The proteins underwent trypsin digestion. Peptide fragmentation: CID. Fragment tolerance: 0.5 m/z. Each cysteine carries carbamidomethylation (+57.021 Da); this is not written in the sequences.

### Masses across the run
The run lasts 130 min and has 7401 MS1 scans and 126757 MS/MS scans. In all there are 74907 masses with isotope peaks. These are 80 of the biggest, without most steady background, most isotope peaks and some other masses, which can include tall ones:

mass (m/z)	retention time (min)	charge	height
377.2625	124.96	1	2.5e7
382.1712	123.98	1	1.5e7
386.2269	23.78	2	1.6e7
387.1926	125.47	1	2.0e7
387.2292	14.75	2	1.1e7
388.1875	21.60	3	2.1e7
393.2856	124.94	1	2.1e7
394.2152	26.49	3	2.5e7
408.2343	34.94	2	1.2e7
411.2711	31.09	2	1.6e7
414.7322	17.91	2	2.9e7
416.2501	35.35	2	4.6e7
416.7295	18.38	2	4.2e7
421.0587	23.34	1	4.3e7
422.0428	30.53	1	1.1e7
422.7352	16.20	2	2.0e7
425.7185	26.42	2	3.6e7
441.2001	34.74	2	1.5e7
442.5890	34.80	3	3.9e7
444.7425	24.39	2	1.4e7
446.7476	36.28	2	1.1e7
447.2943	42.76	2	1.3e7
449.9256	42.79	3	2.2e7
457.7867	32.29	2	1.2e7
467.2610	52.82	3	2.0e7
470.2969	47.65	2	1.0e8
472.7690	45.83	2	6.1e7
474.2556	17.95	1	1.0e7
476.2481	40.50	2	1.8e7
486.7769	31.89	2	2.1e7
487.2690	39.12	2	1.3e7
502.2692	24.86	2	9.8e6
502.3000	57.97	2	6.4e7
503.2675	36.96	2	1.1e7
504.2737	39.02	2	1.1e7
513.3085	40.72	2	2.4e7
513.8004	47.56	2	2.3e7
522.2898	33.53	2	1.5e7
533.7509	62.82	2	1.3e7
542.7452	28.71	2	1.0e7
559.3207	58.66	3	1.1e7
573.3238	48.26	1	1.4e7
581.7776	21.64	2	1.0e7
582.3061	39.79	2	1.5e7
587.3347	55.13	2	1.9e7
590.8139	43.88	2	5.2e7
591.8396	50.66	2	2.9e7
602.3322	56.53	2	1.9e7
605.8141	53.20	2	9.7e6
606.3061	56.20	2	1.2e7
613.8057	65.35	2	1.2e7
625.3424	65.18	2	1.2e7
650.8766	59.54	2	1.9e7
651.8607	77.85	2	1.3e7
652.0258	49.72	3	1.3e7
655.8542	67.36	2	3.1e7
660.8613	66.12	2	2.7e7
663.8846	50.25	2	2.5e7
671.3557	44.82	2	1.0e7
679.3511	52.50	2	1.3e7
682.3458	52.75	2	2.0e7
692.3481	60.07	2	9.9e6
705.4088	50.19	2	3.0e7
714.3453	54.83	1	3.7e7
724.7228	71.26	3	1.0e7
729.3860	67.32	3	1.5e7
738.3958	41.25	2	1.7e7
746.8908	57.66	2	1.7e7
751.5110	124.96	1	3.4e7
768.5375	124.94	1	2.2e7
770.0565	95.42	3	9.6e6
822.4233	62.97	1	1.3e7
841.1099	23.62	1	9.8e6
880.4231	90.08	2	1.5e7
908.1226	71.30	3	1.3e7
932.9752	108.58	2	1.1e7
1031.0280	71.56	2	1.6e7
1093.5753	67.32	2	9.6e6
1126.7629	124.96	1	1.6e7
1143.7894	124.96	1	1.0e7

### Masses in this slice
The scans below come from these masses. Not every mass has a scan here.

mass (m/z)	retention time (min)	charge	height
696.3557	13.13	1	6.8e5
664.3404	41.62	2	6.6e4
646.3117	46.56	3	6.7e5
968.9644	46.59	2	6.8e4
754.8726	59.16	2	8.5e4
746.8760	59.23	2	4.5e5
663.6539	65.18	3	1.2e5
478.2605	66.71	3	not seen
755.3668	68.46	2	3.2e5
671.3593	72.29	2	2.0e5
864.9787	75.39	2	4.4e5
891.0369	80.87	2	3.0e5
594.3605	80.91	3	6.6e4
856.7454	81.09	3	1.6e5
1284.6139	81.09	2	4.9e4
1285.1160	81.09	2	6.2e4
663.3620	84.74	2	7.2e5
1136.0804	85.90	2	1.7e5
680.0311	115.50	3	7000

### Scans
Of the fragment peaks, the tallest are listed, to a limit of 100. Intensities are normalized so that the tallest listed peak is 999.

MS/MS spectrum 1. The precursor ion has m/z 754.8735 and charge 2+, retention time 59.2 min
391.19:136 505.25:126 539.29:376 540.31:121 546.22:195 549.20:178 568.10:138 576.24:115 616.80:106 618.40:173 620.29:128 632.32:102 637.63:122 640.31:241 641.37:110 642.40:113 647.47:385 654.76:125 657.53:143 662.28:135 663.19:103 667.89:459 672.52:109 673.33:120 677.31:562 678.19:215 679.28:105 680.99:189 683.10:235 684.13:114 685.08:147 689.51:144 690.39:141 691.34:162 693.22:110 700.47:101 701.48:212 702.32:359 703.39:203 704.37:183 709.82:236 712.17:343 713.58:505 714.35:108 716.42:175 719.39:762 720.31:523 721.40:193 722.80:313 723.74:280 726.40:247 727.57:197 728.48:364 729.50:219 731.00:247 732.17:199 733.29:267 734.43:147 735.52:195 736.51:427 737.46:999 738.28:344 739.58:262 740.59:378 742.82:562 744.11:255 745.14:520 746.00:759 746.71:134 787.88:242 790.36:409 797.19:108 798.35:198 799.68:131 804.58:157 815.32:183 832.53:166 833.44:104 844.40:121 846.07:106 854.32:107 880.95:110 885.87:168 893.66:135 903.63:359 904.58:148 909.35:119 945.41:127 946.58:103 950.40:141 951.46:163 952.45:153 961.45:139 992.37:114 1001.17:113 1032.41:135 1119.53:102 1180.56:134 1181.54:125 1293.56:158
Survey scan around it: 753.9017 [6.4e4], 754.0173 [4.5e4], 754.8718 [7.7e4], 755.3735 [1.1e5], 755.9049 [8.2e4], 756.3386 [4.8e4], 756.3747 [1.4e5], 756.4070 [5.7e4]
Peak identities:
m/z 719.39: b_6
m/z 746.00: p-H2O^2
m/z 677.31: y_6
m/z 790.36: y_7
m/z 647.47: y_11^2
m/z 903.63: y_8
m/z 678.19: y_6 M+1
m/z 832.53: b_7
m/z 1293.56: y_11
m/z 904.58: y_8 M+1
m/z 391.19: y_3
m/z 1180.56: y_10
m/z 620.29: y_5
m/z 505.25: y_4
m/z 1181.54: y_10 M+1
m/z 833.44: b_7 M+1
Candidate: SQLNYILGDNPM(ox)K
Match probability: 0.99

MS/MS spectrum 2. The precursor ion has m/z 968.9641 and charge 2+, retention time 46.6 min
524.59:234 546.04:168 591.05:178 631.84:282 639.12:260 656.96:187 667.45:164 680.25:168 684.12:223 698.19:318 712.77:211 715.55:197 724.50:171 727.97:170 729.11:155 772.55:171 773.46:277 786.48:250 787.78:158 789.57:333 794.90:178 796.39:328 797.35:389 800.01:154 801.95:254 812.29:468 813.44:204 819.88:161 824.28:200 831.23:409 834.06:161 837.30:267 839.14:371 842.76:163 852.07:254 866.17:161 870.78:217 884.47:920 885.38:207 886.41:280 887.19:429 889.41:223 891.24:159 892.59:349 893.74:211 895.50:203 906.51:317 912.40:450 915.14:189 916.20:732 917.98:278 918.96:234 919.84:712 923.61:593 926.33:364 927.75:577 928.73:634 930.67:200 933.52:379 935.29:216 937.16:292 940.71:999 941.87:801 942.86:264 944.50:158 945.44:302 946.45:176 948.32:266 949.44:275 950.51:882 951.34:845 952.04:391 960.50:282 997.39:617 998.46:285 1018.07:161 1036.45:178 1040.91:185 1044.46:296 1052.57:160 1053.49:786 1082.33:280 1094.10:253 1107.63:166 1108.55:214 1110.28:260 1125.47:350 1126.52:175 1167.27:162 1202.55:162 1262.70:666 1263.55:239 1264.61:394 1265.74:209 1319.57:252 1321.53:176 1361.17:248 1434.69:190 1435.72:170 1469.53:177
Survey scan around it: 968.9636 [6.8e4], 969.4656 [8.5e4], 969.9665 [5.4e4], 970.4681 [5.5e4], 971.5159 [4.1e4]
Peak identities:
m/z 884.47: y_8
m/z 1053.49: b_9
m/z 1262.70: y_11
m/z 997.39: y_9
m/z 812.29: b_7
m/z 912.40: y_16^2
m/z 839.14: y_15^2
m/z 1125.47: y_10
m/z 998.46: y_9 M+1
m/z 631.84: y_11^2
m/z 1319.57: y_12
m/z 1263.55: y_11 M+1
m/z 885.38: y_8 M+1
m/z 813.44: b_7 M+1
m/z 1434.69: y_13
m/z 1036.45: b_9-NH3
m/z 1469.53: b_13
m/z 1126.52: y_10 M+1
m/z 1435.72: y_13 M+1
m/z 667.45: y_6
Candidate: IFLEDGHQIGCAQSYAK
Match probability: 0.99

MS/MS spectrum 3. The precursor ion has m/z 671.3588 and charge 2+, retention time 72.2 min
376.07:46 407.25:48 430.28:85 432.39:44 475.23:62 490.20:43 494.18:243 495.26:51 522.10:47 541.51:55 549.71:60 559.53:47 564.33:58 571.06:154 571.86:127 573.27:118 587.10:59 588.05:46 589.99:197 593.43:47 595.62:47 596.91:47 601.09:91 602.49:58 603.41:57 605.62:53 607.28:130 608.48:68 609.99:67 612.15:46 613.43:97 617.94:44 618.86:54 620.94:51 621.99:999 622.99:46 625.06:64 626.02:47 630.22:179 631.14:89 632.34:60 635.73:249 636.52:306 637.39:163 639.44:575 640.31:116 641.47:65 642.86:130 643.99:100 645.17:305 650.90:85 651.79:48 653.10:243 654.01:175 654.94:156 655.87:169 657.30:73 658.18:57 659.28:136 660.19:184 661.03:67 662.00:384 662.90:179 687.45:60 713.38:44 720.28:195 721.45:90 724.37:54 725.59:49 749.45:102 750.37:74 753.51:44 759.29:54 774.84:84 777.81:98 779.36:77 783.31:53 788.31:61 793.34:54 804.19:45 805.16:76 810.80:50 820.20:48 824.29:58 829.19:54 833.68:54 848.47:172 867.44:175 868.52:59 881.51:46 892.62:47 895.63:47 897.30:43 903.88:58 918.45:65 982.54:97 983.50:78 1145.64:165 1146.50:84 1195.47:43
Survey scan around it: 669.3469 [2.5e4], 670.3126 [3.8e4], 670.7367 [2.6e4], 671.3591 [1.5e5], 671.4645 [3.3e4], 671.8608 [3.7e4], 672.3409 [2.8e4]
Peak identities:
m/z 621.99: y_10^2 or b_5
m/z 662.00: p-H2O^2
m/z 494.18: y_4
m/z 720.28: y_6
m/z 867.44: y_7
m/z 848.47: b_7
m/z 1145.64: y_9
m/z 607.28: y_5
m/z 573.27: y_9^2
m/z 982.54: y_8
m/z 721.45: y_6 M+1
m/z 1146.50: y_9 M+1
m/z 983.50: y_8 M+1
m/z 475.23: b_4
m/z 868.52: y_7 M+1
m/z 495.26: y_4 M+1
m/z 407.25: y_3
m/z 1195.47: b_10
Candidate: VPYDFLISLM(ox)K
Match probability: 0.99

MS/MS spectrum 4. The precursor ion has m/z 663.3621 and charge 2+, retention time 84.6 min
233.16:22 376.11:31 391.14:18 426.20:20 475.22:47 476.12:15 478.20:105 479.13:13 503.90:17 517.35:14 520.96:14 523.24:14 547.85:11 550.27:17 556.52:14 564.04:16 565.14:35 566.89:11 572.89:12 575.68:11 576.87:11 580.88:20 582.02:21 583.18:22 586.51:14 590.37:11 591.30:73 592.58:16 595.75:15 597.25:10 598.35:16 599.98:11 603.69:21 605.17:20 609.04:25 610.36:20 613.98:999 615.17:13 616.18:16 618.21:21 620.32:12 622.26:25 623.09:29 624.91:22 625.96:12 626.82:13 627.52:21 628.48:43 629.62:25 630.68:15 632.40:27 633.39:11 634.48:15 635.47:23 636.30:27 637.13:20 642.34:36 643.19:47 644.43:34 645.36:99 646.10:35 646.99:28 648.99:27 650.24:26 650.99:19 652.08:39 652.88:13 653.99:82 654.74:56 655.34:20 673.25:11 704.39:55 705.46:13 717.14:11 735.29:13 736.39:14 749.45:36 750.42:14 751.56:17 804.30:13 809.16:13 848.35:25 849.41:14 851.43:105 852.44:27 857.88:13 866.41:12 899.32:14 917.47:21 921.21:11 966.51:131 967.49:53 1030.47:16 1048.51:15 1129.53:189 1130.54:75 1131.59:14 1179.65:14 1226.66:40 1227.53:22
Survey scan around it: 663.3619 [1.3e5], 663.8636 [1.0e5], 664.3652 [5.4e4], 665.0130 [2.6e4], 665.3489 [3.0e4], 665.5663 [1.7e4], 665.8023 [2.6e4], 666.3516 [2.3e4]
Compared with scan 3, the neutral mass is about 15.99 Da lighter. Recurring here: scan 3's b_4 and b_7. Moved by the same mass: scan 3's y_4 to 478.20, y_5 to 591.30, y_6 to 704.39, y_7 to 851.43, y_8 to 966.51.
Peak identities:
m/z 613.98: y_10^2
m/z 1129.53: y_9
m/z 966.51: y_8
m/z 478.20: y_4
m/z 851.43: y_7
m/z 653.99: p-H2O^2
m/z 1130.54: y_9 M+1
m/z 591.30: y_5
m/z 704.39: y_6
m/z 967.49: y_8 M+1
m/z 475.22: b_4
m/z 1226.66: y_10
m/z 852.44: y_7 M+1
m/z 622.26: b_5
m/z 848.35: b_7
m/z 1227.53: y_10 M+1
m/z 917.47: b_8-H2O
m/z 476.12: b_4 M+1
m/z 849.41: b_7 M+1
m/z 705.46: y_6 M+1
m/z 479.13: y_4 M+1
Candidate: VPYDFLISLMK
Match probability: 0.99

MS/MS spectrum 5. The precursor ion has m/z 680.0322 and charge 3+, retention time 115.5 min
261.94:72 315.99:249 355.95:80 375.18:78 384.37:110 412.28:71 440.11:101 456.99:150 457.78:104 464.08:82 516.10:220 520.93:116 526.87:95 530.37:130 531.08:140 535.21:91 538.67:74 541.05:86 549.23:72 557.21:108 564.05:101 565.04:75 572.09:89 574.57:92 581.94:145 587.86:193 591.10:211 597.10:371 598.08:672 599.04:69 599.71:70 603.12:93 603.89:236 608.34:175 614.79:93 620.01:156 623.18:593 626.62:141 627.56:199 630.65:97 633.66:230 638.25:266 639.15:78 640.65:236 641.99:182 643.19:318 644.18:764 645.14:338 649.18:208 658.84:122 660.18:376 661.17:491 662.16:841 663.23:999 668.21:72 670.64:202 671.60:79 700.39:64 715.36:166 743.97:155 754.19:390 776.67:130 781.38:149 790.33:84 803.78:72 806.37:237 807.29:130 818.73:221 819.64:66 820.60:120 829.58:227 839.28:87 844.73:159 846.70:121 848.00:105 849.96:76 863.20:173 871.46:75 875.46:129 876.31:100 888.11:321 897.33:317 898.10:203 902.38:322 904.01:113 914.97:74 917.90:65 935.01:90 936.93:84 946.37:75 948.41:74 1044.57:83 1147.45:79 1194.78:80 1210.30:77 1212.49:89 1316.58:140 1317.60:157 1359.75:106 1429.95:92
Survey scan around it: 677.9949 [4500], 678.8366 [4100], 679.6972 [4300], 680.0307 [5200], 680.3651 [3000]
Peak identities:
m/z 598.08: y_12^2
m/z 623.18: b_12^2
m/z 902.38: b_18^2
m/z 888.11: y_18-H2O^2
m/z 897.33: y_18^2
m/z 516.10: b_5
m/z 587.86: b_11^2
m/z 608.34: y_6
m/z 715.36: b_14^2
m/z 743.97: b_15^2
m/z 1316.58: b_13
m/z 658.84: b_13^2
m/z 1194.78: y_12
m/z 375.18: a_4
m/z 946.37: b_19^2
Candidate: MISAIEVVAEMAAIGFGLSK via the M+1 peak
Match probability: 0.65
Lower-ranked matches: none of these (prob. 0.35)

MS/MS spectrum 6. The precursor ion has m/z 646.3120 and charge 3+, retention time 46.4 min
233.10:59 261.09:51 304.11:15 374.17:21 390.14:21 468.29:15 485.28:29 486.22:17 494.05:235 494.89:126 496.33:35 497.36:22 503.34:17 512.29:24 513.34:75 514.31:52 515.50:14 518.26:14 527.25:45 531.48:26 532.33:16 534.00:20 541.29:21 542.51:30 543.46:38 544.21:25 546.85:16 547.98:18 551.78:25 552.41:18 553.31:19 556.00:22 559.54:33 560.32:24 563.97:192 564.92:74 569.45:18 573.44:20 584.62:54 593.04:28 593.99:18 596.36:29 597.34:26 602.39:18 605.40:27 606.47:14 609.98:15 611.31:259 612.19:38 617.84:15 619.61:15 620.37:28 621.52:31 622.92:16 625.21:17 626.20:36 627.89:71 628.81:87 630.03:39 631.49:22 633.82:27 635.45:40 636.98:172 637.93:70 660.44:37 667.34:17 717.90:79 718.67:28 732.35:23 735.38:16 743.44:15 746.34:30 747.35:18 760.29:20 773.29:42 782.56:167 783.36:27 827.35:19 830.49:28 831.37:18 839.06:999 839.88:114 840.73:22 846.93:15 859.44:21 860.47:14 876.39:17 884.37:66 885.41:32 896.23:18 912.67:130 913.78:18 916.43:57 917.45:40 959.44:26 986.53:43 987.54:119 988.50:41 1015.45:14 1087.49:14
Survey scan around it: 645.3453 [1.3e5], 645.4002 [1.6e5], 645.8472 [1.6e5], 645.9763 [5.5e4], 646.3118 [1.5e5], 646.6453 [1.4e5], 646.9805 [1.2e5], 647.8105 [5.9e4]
The same neutral mass as scan 2, at another charge and at about the same time. The peaks in common include scan 2's y_8, y_15^2 and y_16^2.
Peak identities:
m/z 839.06: y_15^2
m/z 782.56: y_14^2
m/z 912.67: y_16^2
m/z 717.90: y_13^2
m/z 884.37: y_8
m/z 261.09: b_2
m/z 660.44: y_12^2
m/z 885.41: y_8 M+1
m/z 485.28: b_4-H2O
m/z 596.36: y_5
m/z 374.17: b_3
Candidate: IFLEDGHQIGCAQSYAK
Match probability: 0.99

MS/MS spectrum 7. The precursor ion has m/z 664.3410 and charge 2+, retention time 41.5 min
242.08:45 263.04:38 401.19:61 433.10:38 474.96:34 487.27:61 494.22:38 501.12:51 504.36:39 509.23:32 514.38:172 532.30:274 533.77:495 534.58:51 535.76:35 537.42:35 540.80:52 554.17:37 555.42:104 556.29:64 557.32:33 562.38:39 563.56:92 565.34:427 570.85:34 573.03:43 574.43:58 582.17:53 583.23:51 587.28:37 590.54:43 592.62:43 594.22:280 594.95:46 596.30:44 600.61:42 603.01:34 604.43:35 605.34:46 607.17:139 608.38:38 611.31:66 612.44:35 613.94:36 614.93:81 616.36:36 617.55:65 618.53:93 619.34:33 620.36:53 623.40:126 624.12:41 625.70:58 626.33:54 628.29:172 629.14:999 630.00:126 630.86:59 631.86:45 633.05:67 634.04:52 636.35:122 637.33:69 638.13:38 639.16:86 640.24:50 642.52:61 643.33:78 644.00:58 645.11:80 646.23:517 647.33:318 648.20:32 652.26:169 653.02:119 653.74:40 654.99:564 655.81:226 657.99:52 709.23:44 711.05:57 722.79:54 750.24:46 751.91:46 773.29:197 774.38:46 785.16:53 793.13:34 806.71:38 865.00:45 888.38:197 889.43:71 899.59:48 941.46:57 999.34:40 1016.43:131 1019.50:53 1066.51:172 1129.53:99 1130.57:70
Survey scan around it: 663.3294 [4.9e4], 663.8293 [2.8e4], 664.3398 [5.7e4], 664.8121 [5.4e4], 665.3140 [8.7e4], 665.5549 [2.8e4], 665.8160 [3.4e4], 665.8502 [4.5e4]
Peak identities:
m/z 654.99: p-H2O^2
m/z 565.34: y_10^2
m/z 888.38: y_8
m/z 773.29: y_7
m/z 1066.51: b_10
m/z 652.26: b_6
m/z 1016.43: y_9
m/z 555.42: b_5
m/z 1129.53: y_10
m/z 614.93: y_11^2
m/z 889.43: y_8 M+1
m/z 1130.57: y_10 M+1
m/z 774.38: y_7 M+1
m/z 605.34: y_5
m/z 587.28: y_5-H2O
Candidate: VVIQDPADEVDK
Match probability: 0.85
Lower-ranked matches: none of these (prob. 0.15)

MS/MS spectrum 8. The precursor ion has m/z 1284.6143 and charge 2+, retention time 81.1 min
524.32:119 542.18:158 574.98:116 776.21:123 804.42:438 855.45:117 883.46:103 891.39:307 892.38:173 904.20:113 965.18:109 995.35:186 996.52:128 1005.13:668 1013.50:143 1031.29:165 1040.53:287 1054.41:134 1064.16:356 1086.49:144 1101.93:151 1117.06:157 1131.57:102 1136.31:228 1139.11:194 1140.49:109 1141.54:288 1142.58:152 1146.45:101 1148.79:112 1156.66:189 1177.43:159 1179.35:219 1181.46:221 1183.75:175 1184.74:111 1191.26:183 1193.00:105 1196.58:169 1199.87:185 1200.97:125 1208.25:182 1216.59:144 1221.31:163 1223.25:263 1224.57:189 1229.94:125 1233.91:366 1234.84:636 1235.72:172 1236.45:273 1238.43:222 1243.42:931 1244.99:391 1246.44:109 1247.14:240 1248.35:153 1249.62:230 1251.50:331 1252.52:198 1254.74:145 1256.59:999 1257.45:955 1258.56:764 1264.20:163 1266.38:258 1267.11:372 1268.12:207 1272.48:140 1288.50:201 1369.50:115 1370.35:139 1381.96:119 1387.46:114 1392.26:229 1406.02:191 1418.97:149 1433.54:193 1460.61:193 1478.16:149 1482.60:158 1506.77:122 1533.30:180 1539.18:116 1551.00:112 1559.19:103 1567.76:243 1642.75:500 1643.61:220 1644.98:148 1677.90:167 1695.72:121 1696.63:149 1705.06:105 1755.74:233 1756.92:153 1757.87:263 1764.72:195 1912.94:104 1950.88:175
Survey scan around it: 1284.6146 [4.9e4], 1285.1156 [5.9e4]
Peak identities:
m/z 1256.59: y_11
m/z 1257.45: y_11 M+1
m/z 1005.13: y_18^2
m/z 1642.75: y_14
m/z 804.42: y_7
m/z 891.39: y_8
m/z 1141.54: y_10
m/z 1040.53: y_19^2
m/z 1755.74: y_15
m/z 1643.61: y_14 M+1
m/z 1950.88: b_20
m/z 892.38: y_8 M+1
m/z 1677.90: b_17
m/z 542.18: b_7-H2O
m/z 1482.60: y_13
m/z 1756.92: y_15 M+1
m/z 1142.58: y_10 M+1
m/z 1086.49: b_12
m/z 1054.41: y_9
m/z 1369.50: y_12
Candidate: SGASSVAPGVLCILDSYSGEELNSR
Match probability: 0.99

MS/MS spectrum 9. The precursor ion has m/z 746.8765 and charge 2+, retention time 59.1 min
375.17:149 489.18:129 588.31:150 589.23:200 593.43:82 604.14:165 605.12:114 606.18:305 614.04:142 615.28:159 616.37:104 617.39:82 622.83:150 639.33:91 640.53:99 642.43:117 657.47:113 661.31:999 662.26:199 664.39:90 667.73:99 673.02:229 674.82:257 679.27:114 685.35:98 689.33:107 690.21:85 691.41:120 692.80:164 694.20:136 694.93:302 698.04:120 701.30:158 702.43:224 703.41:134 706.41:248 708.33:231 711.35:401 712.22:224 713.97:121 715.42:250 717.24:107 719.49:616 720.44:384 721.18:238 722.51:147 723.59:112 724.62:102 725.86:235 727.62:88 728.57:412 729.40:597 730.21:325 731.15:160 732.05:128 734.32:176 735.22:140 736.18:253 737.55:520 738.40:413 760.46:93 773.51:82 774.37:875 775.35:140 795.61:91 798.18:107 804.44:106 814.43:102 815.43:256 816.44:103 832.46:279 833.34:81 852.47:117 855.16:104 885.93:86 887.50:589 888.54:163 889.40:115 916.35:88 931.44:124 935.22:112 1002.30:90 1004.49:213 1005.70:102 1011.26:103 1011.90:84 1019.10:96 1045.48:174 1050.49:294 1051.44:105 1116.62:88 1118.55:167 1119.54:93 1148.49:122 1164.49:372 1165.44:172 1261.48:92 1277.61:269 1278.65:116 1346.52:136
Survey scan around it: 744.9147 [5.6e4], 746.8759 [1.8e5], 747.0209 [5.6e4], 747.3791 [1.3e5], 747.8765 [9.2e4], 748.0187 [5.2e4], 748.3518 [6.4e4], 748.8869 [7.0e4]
Relative to scan 1, the neutral mass is about 15.99 Da lighter. The peaks in common include scan 1's b_6 and b_7. Moved by the same mass: scan 1's y_3 to 375.17, y_4 to 489.18, y_5 to 604.14, y_6 to 661.31, y_7 to 774.37.
Peak identities:
m/z 661.31: y_6
m/z 774.37: y_7
m/z 719.49: b_6
m/z 887.50: y_8
m/z 737.55: p-H2O^2
m/z 1164.49: y_10
m/z 606.18: b_5
m/z 1050.49: y_9
m/z 832.46: b_7
m/z 1277.61: y_11
m/z 815.43: b_7-NH3
m/z 1004.49: b_9
m/z 589.23: b_5-NH3
m/z 662.26: y_6 M+1
m/z 1165.44: y_10 M+1
m/z 1118.55: b_10
m/z 604.14: y_5
m/z 888.54: y_8 M+1
m/z 701.30: b_6-H2O
m/z 588.31: b_5-H2O
m/z 375.17: y_3
m/z 775.35: y_7 M+1
m/z 489.18: y_4
m/z 1278.65: y_11 M+1
m/z 1051.44: y_9 M+1
m/z 816.44: b_7-NH3 M+1
m/z 814.43: b_7-H2O
m/z 1119.54: b_10 M+1
m/z 639.33: y_11^2
m/z 833.34: b_7 M+1
Candidate: SQLNYILGDNPMK
Match probability: 0.99

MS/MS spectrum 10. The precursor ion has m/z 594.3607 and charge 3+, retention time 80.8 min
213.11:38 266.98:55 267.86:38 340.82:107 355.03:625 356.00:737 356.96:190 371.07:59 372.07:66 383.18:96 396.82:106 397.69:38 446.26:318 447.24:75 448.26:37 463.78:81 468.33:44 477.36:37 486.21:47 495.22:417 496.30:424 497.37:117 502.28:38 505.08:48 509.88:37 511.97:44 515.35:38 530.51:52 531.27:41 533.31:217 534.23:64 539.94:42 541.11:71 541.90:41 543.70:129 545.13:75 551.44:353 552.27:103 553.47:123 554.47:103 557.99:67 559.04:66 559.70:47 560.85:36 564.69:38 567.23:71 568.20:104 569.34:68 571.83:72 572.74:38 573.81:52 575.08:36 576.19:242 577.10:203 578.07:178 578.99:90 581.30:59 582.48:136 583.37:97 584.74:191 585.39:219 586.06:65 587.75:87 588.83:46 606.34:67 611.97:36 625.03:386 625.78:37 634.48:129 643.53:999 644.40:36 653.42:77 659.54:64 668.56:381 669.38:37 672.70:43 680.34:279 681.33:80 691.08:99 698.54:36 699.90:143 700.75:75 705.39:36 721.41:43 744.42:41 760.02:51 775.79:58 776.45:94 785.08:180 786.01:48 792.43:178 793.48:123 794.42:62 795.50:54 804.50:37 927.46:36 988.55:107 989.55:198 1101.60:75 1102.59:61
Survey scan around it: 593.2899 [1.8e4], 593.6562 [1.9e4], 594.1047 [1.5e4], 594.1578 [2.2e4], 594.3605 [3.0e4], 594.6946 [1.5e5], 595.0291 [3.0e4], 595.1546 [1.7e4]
Peak identities:
m/z 643.53: y_12^2
m/z 496.30: b_5
m/z 495.22: y_9^2
m/z 625.03: b_12^2
m/z 668.56: b_13^2
m/z 551.44: b_11^2
m/z 446.26: y_4
m/z 680.34: y_6
m/z 533.31: y_5
m/z 989.55: y_9
m/z 785.08: y_15^2
m/z 792.43: b_8
m/z 699.90: y_13^2
m/z 634.48: y_12-H2O^2
m/z 793.48: y_7
m/z 497.37: b_5 M+1
m/z 988.55: b_10
m/z 340.82: y_6^2
m/z 396.82: b_8^2
m/z 691.08: y_13-H2O^2
m/z 383.18: b_4
m/z 681.33: y_6 M+1
m/z 1101.60: b_11
m/z 447.24: y_4 M+1
m/z 534.23: y_5 M+1
m/z 794.42: y_7 M+1
m/z 1102.59: b_11 M+1
m/z 721.41: b_7
m/z 213.11: b_2
Candidate: VLGIIPQAPVLFSGTIR
Match probability: 0.99

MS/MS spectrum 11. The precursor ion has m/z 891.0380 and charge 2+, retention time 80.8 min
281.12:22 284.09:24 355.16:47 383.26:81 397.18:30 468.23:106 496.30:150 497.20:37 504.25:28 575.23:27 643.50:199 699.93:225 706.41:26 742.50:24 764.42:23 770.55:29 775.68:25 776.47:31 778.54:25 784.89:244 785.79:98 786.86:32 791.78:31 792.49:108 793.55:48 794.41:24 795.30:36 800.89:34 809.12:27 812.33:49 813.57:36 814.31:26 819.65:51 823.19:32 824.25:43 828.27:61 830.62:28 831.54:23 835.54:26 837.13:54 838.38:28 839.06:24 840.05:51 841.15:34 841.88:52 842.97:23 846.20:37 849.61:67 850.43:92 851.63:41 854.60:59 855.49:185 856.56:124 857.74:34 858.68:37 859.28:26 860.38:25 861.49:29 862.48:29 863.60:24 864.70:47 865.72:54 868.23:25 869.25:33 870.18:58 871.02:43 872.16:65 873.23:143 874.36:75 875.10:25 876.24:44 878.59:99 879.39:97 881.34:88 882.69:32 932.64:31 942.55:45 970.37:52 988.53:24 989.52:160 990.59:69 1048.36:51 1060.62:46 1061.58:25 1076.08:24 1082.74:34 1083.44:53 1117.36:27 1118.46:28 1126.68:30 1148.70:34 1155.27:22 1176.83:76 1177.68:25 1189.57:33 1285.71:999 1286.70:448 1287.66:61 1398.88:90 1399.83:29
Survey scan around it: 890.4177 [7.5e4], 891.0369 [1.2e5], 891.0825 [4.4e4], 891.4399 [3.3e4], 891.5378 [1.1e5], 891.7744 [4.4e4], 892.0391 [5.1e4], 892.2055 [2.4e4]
Same neutral mass as scan 10, in a different charge state and at about the same time. The peaks in common include that scan's b_4, b_5, b_8, b_10, y_9, y_12^2, y_13^2 and y_15^2.
Peak identities:
m/z 1285.71: y_12
m/z 1286.70: y_12 M+1
m/z 784.89: y_15^2
m/z 699.93: y_13^2
m/z 643.50: y_12^2
m/z 989.52: y_9
m/z 496.30: b_5
m/z 792.49: b_8
m/z 468.23: a_5
m/z 1398.88: y_13
m/z 383.26: b_4
m/z 990.59: y_9 M+1
m/z 355.16: a_4
m/z 1060.62: y_10
m/z 497.20: b_5 M+1
m/z 1399.83: y_13 M+1
m/z 1061.58: y_10 M+1
m/z 988.53: b_10
Candidate: VLGIIPQAPVLFSGTIR
Match probability: 0.90

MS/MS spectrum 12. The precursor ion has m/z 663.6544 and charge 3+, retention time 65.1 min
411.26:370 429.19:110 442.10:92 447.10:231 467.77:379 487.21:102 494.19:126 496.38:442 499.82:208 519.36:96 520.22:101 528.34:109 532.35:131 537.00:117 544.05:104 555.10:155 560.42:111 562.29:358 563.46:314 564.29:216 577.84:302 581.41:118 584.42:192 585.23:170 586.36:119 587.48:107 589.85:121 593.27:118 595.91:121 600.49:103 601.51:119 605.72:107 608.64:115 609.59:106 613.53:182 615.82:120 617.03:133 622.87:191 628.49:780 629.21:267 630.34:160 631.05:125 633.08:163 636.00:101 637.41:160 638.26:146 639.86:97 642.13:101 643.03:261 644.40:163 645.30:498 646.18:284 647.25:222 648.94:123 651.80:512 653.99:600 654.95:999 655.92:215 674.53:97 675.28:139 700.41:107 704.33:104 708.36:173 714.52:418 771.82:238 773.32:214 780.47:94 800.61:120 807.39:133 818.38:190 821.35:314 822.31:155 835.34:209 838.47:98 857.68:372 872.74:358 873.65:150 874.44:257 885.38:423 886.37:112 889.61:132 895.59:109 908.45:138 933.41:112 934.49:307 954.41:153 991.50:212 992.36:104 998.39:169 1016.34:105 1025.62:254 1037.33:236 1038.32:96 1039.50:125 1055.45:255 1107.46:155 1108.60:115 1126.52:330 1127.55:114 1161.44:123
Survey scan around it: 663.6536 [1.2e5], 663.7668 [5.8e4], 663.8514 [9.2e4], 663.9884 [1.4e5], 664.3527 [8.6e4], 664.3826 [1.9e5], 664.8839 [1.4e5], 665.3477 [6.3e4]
Peak identities:
m/z 496.38: b_9^2
m/z 714.52: b_12^2
m/z 467.77: b_8^2
m/z 857.68: b_15^2
m/z 411.26: b_7^2
m/z 562.29: y_5
m/z 821.35: b_7
m/z 934.49: b_8
m/z 577.84: b_10^2
m/z 1055.45: y_9
m/z 771.82: b_13^2
m/z 447.10: y_4
m/z 991.50: b_9
m/z 835.34: y_7
m/z 499.82: y_8^2
m/z 708.36: b_6
m/z 998.39: y_8
m/z 822.31: b_7 M+1
m/z 675.28: y_6
m/z 800.61: b_14^2
m/z 528.34: y_9^2
m/z 992.36: b_9 M+1
Candidate: HENVVELLGYCLDGNTR
Match probability: 0.99

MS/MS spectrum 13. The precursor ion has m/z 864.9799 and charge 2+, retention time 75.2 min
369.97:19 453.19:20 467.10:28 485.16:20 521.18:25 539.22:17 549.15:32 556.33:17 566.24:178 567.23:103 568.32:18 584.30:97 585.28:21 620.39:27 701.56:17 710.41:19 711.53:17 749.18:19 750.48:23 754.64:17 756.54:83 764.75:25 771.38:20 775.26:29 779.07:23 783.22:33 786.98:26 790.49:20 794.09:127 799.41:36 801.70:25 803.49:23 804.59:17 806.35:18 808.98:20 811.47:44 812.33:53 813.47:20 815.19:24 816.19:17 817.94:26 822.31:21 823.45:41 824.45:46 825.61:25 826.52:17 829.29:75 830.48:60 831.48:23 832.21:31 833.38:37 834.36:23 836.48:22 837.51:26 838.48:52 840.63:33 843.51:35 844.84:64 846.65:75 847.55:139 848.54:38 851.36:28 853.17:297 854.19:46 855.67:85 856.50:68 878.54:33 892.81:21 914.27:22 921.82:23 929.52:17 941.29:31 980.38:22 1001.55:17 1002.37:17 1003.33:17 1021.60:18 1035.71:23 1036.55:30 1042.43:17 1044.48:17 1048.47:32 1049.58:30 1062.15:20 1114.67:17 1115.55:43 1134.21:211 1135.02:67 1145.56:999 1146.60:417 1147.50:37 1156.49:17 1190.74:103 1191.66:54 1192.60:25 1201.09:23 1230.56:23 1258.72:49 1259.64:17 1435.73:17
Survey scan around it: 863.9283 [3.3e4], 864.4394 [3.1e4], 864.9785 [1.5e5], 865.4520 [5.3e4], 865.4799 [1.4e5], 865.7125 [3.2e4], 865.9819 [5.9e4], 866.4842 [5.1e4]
Peak identities:
m/z 1145.56: y_10
m/z 1146.60: y_10 M+1
m/z 566.24: b_6-H2O
m/z 1190.74: b_12-H2O
m/z 584.30: b_6
m/z 855.67: p-H2O^2
m/z 1258.72: y_11
m/z 833.38: b_9-H2O
m/z 878.54: y_7
m/z 1048.47: y_9
m/z 851.36: b_9
m/z 620.39: y_5
m/z 521.18: y_4
m/z 980.38: b_10
m/z 585.28: b_6 M+1
m/z 453.19: b_5-H2O
m/z 1259.64: y_11 M+1
Candidate: VGVNTIPGIEEVNIFK
Match probability: 0.99

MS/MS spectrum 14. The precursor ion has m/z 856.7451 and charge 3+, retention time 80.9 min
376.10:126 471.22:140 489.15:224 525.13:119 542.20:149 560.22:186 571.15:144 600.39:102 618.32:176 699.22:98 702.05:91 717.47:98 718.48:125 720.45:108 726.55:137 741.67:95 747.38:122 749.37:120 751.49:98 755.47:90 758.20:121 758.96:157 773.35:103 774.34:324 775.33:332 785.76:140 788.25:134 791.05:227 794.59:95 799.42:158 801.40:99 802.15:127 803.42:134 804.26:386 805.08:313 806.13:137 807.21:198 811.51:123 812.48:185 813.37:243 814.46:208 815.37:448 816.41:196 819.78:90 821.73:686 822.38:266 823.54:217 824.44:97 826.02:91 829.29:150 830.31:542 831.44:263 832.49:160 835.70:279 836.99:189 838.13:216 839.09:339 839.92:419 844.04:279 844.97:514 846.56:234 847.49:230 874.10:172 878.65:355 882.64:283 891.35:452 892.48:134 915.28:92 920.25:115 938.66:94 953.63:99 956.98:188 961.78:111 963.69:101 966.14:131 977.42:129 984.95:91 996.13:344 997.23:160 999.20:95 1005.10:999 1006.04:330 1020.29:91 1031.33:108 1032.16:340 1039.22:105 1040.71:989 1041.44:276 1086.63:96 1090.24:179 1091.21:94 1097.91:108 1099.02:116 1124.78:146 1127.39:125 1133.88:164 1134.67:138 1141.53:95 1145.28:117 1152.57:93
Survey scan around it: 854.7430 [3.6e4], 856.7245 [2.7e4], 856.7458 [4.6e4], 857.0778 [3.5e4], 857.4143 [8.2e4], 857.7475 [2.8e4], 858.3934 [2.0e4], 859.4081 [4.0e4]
The same neutral mass as scan 8, at another charge and at about the same time. The peaks in common include scan 8's y_7, y_8, y_10 and y_18^2.
Peak identities:
m/z 1005.10: y_18^2
m/z 1040.71: y_19^2 or b_21^2
m/z 821.73: y_14^2
m/z 830.31: b_17-H2O^2
m/z 891.35: y_8
m/z 804.26: y_7
m/z 878.65: y_15^2
m/z 813.37: b_10
m/z 489.15: y_4 or b_6
m/z 560.22: b_7
m/z 1090.24: y_20^2
m/z 618.32: y_5
m/z 471.22: b_6-H2O or y_4-H2O
m/z 892.48: y_8 M+1
m/z 376.10: y_3
m/z 747.38: y_6
m/z 1141.53: y_10
Candidate: SGASSVAPGVLCILDSYSGEELNSR
Match probability: 0.99

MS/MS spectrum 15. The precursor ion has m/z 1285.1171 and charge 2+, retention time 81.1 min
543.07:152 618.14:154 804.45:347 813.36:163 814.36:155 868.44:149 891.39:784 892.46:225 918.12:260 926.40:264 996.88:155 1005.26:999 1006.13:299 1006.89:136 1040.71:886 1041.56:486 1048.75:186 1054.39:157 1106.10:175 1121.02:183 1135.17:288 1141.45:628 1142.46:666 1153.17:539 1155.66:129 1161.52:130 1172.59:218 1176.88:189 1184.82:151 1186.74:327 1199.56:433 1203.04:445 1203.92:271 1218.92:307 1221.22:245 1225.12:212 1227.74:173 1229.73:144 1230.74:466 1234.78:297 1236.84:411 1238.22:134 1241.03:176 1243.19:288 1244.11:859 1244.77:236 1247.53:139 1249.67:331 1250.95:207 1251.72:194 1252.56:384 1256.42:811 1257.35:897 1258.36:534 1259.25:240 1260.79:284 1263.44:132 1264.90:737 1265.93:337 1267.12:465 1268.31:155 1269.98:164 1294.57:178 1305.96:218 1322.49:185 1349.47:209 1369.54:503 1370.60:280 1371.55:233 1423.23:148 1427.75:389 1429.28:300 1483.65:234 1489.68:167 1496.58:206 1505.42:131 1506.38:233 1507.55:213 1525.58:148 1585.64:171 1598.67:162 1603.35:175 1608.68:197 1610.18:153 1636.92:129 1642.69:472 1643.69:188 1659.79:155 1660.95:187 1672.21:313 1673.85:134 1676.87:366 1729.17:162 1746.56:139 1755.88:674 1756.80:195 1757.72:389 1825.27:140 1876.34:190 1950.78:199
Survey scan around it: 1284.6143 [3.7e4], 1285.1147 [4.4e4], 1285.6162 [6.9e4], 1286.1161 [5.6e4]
Peak identities:
m/z 1005.26: y_18^2
m/z 1040.71: y_19^2
m/z 1256.42: y_11
m/z 891.39: y_8
m/z 1755.88: y_15
m/z 1141.45: y_10
m/z 1369.54: y_12
m/z 1642.69: y_14
m/z 1199.56: b_13
m/z 1427.75: b_15
m/z 804.45: y_7
m/z 1370.60: y_12 M+1
m/z 926.40: b_11
m/z 892.46: y_8 M+1
m/z 1950.78: b_20
m/z 1756.80: y_15 M+1
m/z 1643.69: y_14 M+1
m/z 1660.95: b_17-H2O M+1
m/z 1294.57: b_14-H2O
m/z 1241.03: y_24^2
m/z 813.36: b_10
m/z 1054.39: y_9
m/z 1659.79: b_17-H2O
m/z 618.14: y_5
Candidate: SGASSVAPGVLCILDSYSGEELNSR via the M+1 peak
Match probability: 0.99

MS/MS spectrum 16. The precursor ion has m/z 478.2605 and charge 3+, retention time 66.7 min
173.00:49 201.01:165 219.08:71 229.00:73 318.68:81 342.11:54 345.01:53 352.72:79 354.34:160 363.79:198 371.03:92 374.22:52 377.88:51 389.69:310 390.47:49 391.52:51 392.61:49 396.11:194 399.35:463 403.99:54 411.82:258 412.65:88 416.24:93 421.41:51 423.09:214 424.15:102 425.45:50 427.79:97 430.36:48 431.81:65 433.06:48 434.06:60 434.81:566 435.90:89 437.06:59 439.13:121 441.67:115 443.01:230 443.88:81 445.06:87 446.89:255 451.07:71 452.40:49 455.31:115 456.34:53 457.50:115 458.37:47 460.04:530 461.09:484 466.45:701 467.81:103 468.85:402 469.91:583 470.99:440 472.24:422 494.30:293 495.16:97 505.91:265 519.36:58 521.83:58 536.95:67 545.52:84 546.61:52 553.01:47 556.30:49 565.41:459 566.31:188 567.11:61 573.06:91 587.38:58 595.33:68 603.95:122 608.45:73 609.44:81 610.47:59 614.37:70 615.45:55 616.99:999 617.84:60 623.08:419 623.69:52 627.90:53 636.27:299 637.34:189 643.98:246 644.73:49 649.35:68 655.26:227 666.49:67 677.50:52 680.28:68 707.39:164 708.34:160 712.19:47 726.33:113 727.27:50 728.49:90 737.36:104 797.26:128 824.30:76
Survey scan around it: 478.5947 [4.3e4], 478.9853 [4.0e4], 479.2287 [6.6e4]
Peak identities:
m/z 616.99: y_12^2
m/z 434.81: b_9^2
m/z 399.35: b_8^2
m/z 565.41: y_5
m/z 472.24: p-H2O^3
m/z 389.69: y_8^2
m/z 636.27: y_6
m/z 494.30: y_4
m/z 505.91: b_11^2
m/z 643.98: b_13^2
m/z 655.26: b_6
m/z 423.09: y_3
m/z 363.79: b_7^2
m/z 566.31: y_5 M+1
m/z 201.01: b_2
m/z 707.39: y_7
m/z 354.34: y_7^2
m/z 797.26: b_8
m/z 439.13: y_9^2
m/z 726.33: b_7
m/z 495.16: y_4 M+1
m/z 727.27: b_7 M+1
m/z 556.30: b_5
Candidate: VTPEEVAAAAAYLK
Match probability: 0.99

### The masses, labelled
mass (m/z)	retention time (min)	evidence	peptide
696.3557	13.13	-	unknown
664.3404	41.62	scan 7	VVIQDPADEVDK
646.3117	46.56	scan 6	IFLEDGHQIGCAQSYAK
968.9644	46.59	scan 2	IFLEDGHQIGCAQSYAK
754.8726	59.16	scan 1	SQLNYILGDNPM(ox)K
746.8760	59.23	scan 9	SQLNYILGDNPMK
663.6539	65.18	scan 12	HENVVELLGYCLDGNTR
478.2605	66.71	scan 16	VTPEEVAAAAAYLK
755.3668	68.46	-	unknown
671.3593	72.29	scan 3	VPYDFLISLM(ox)K
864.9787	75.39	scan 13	VGVNTIPGIEEVNIFK
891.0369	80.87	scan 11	VLGIIPQAPVLFSGTIR
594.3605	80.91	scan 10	VLGIIPQAPVLFSGTIR
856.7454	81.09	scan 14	SGASSVAPGVLCILDSYSGEELNSR
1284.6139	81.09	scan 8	SGASSVAPGVLCILDSYSGEELNSR
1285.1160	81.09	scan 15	SGASSVAPGVLCILDSYSGEELNSR via the M+1 peak
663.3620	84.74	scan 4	VPYDFLISLMK
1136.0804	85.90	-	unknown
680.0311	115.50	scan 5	MISAIEVVAEMAAIGFGLSK via the M+1 peak (uncertain)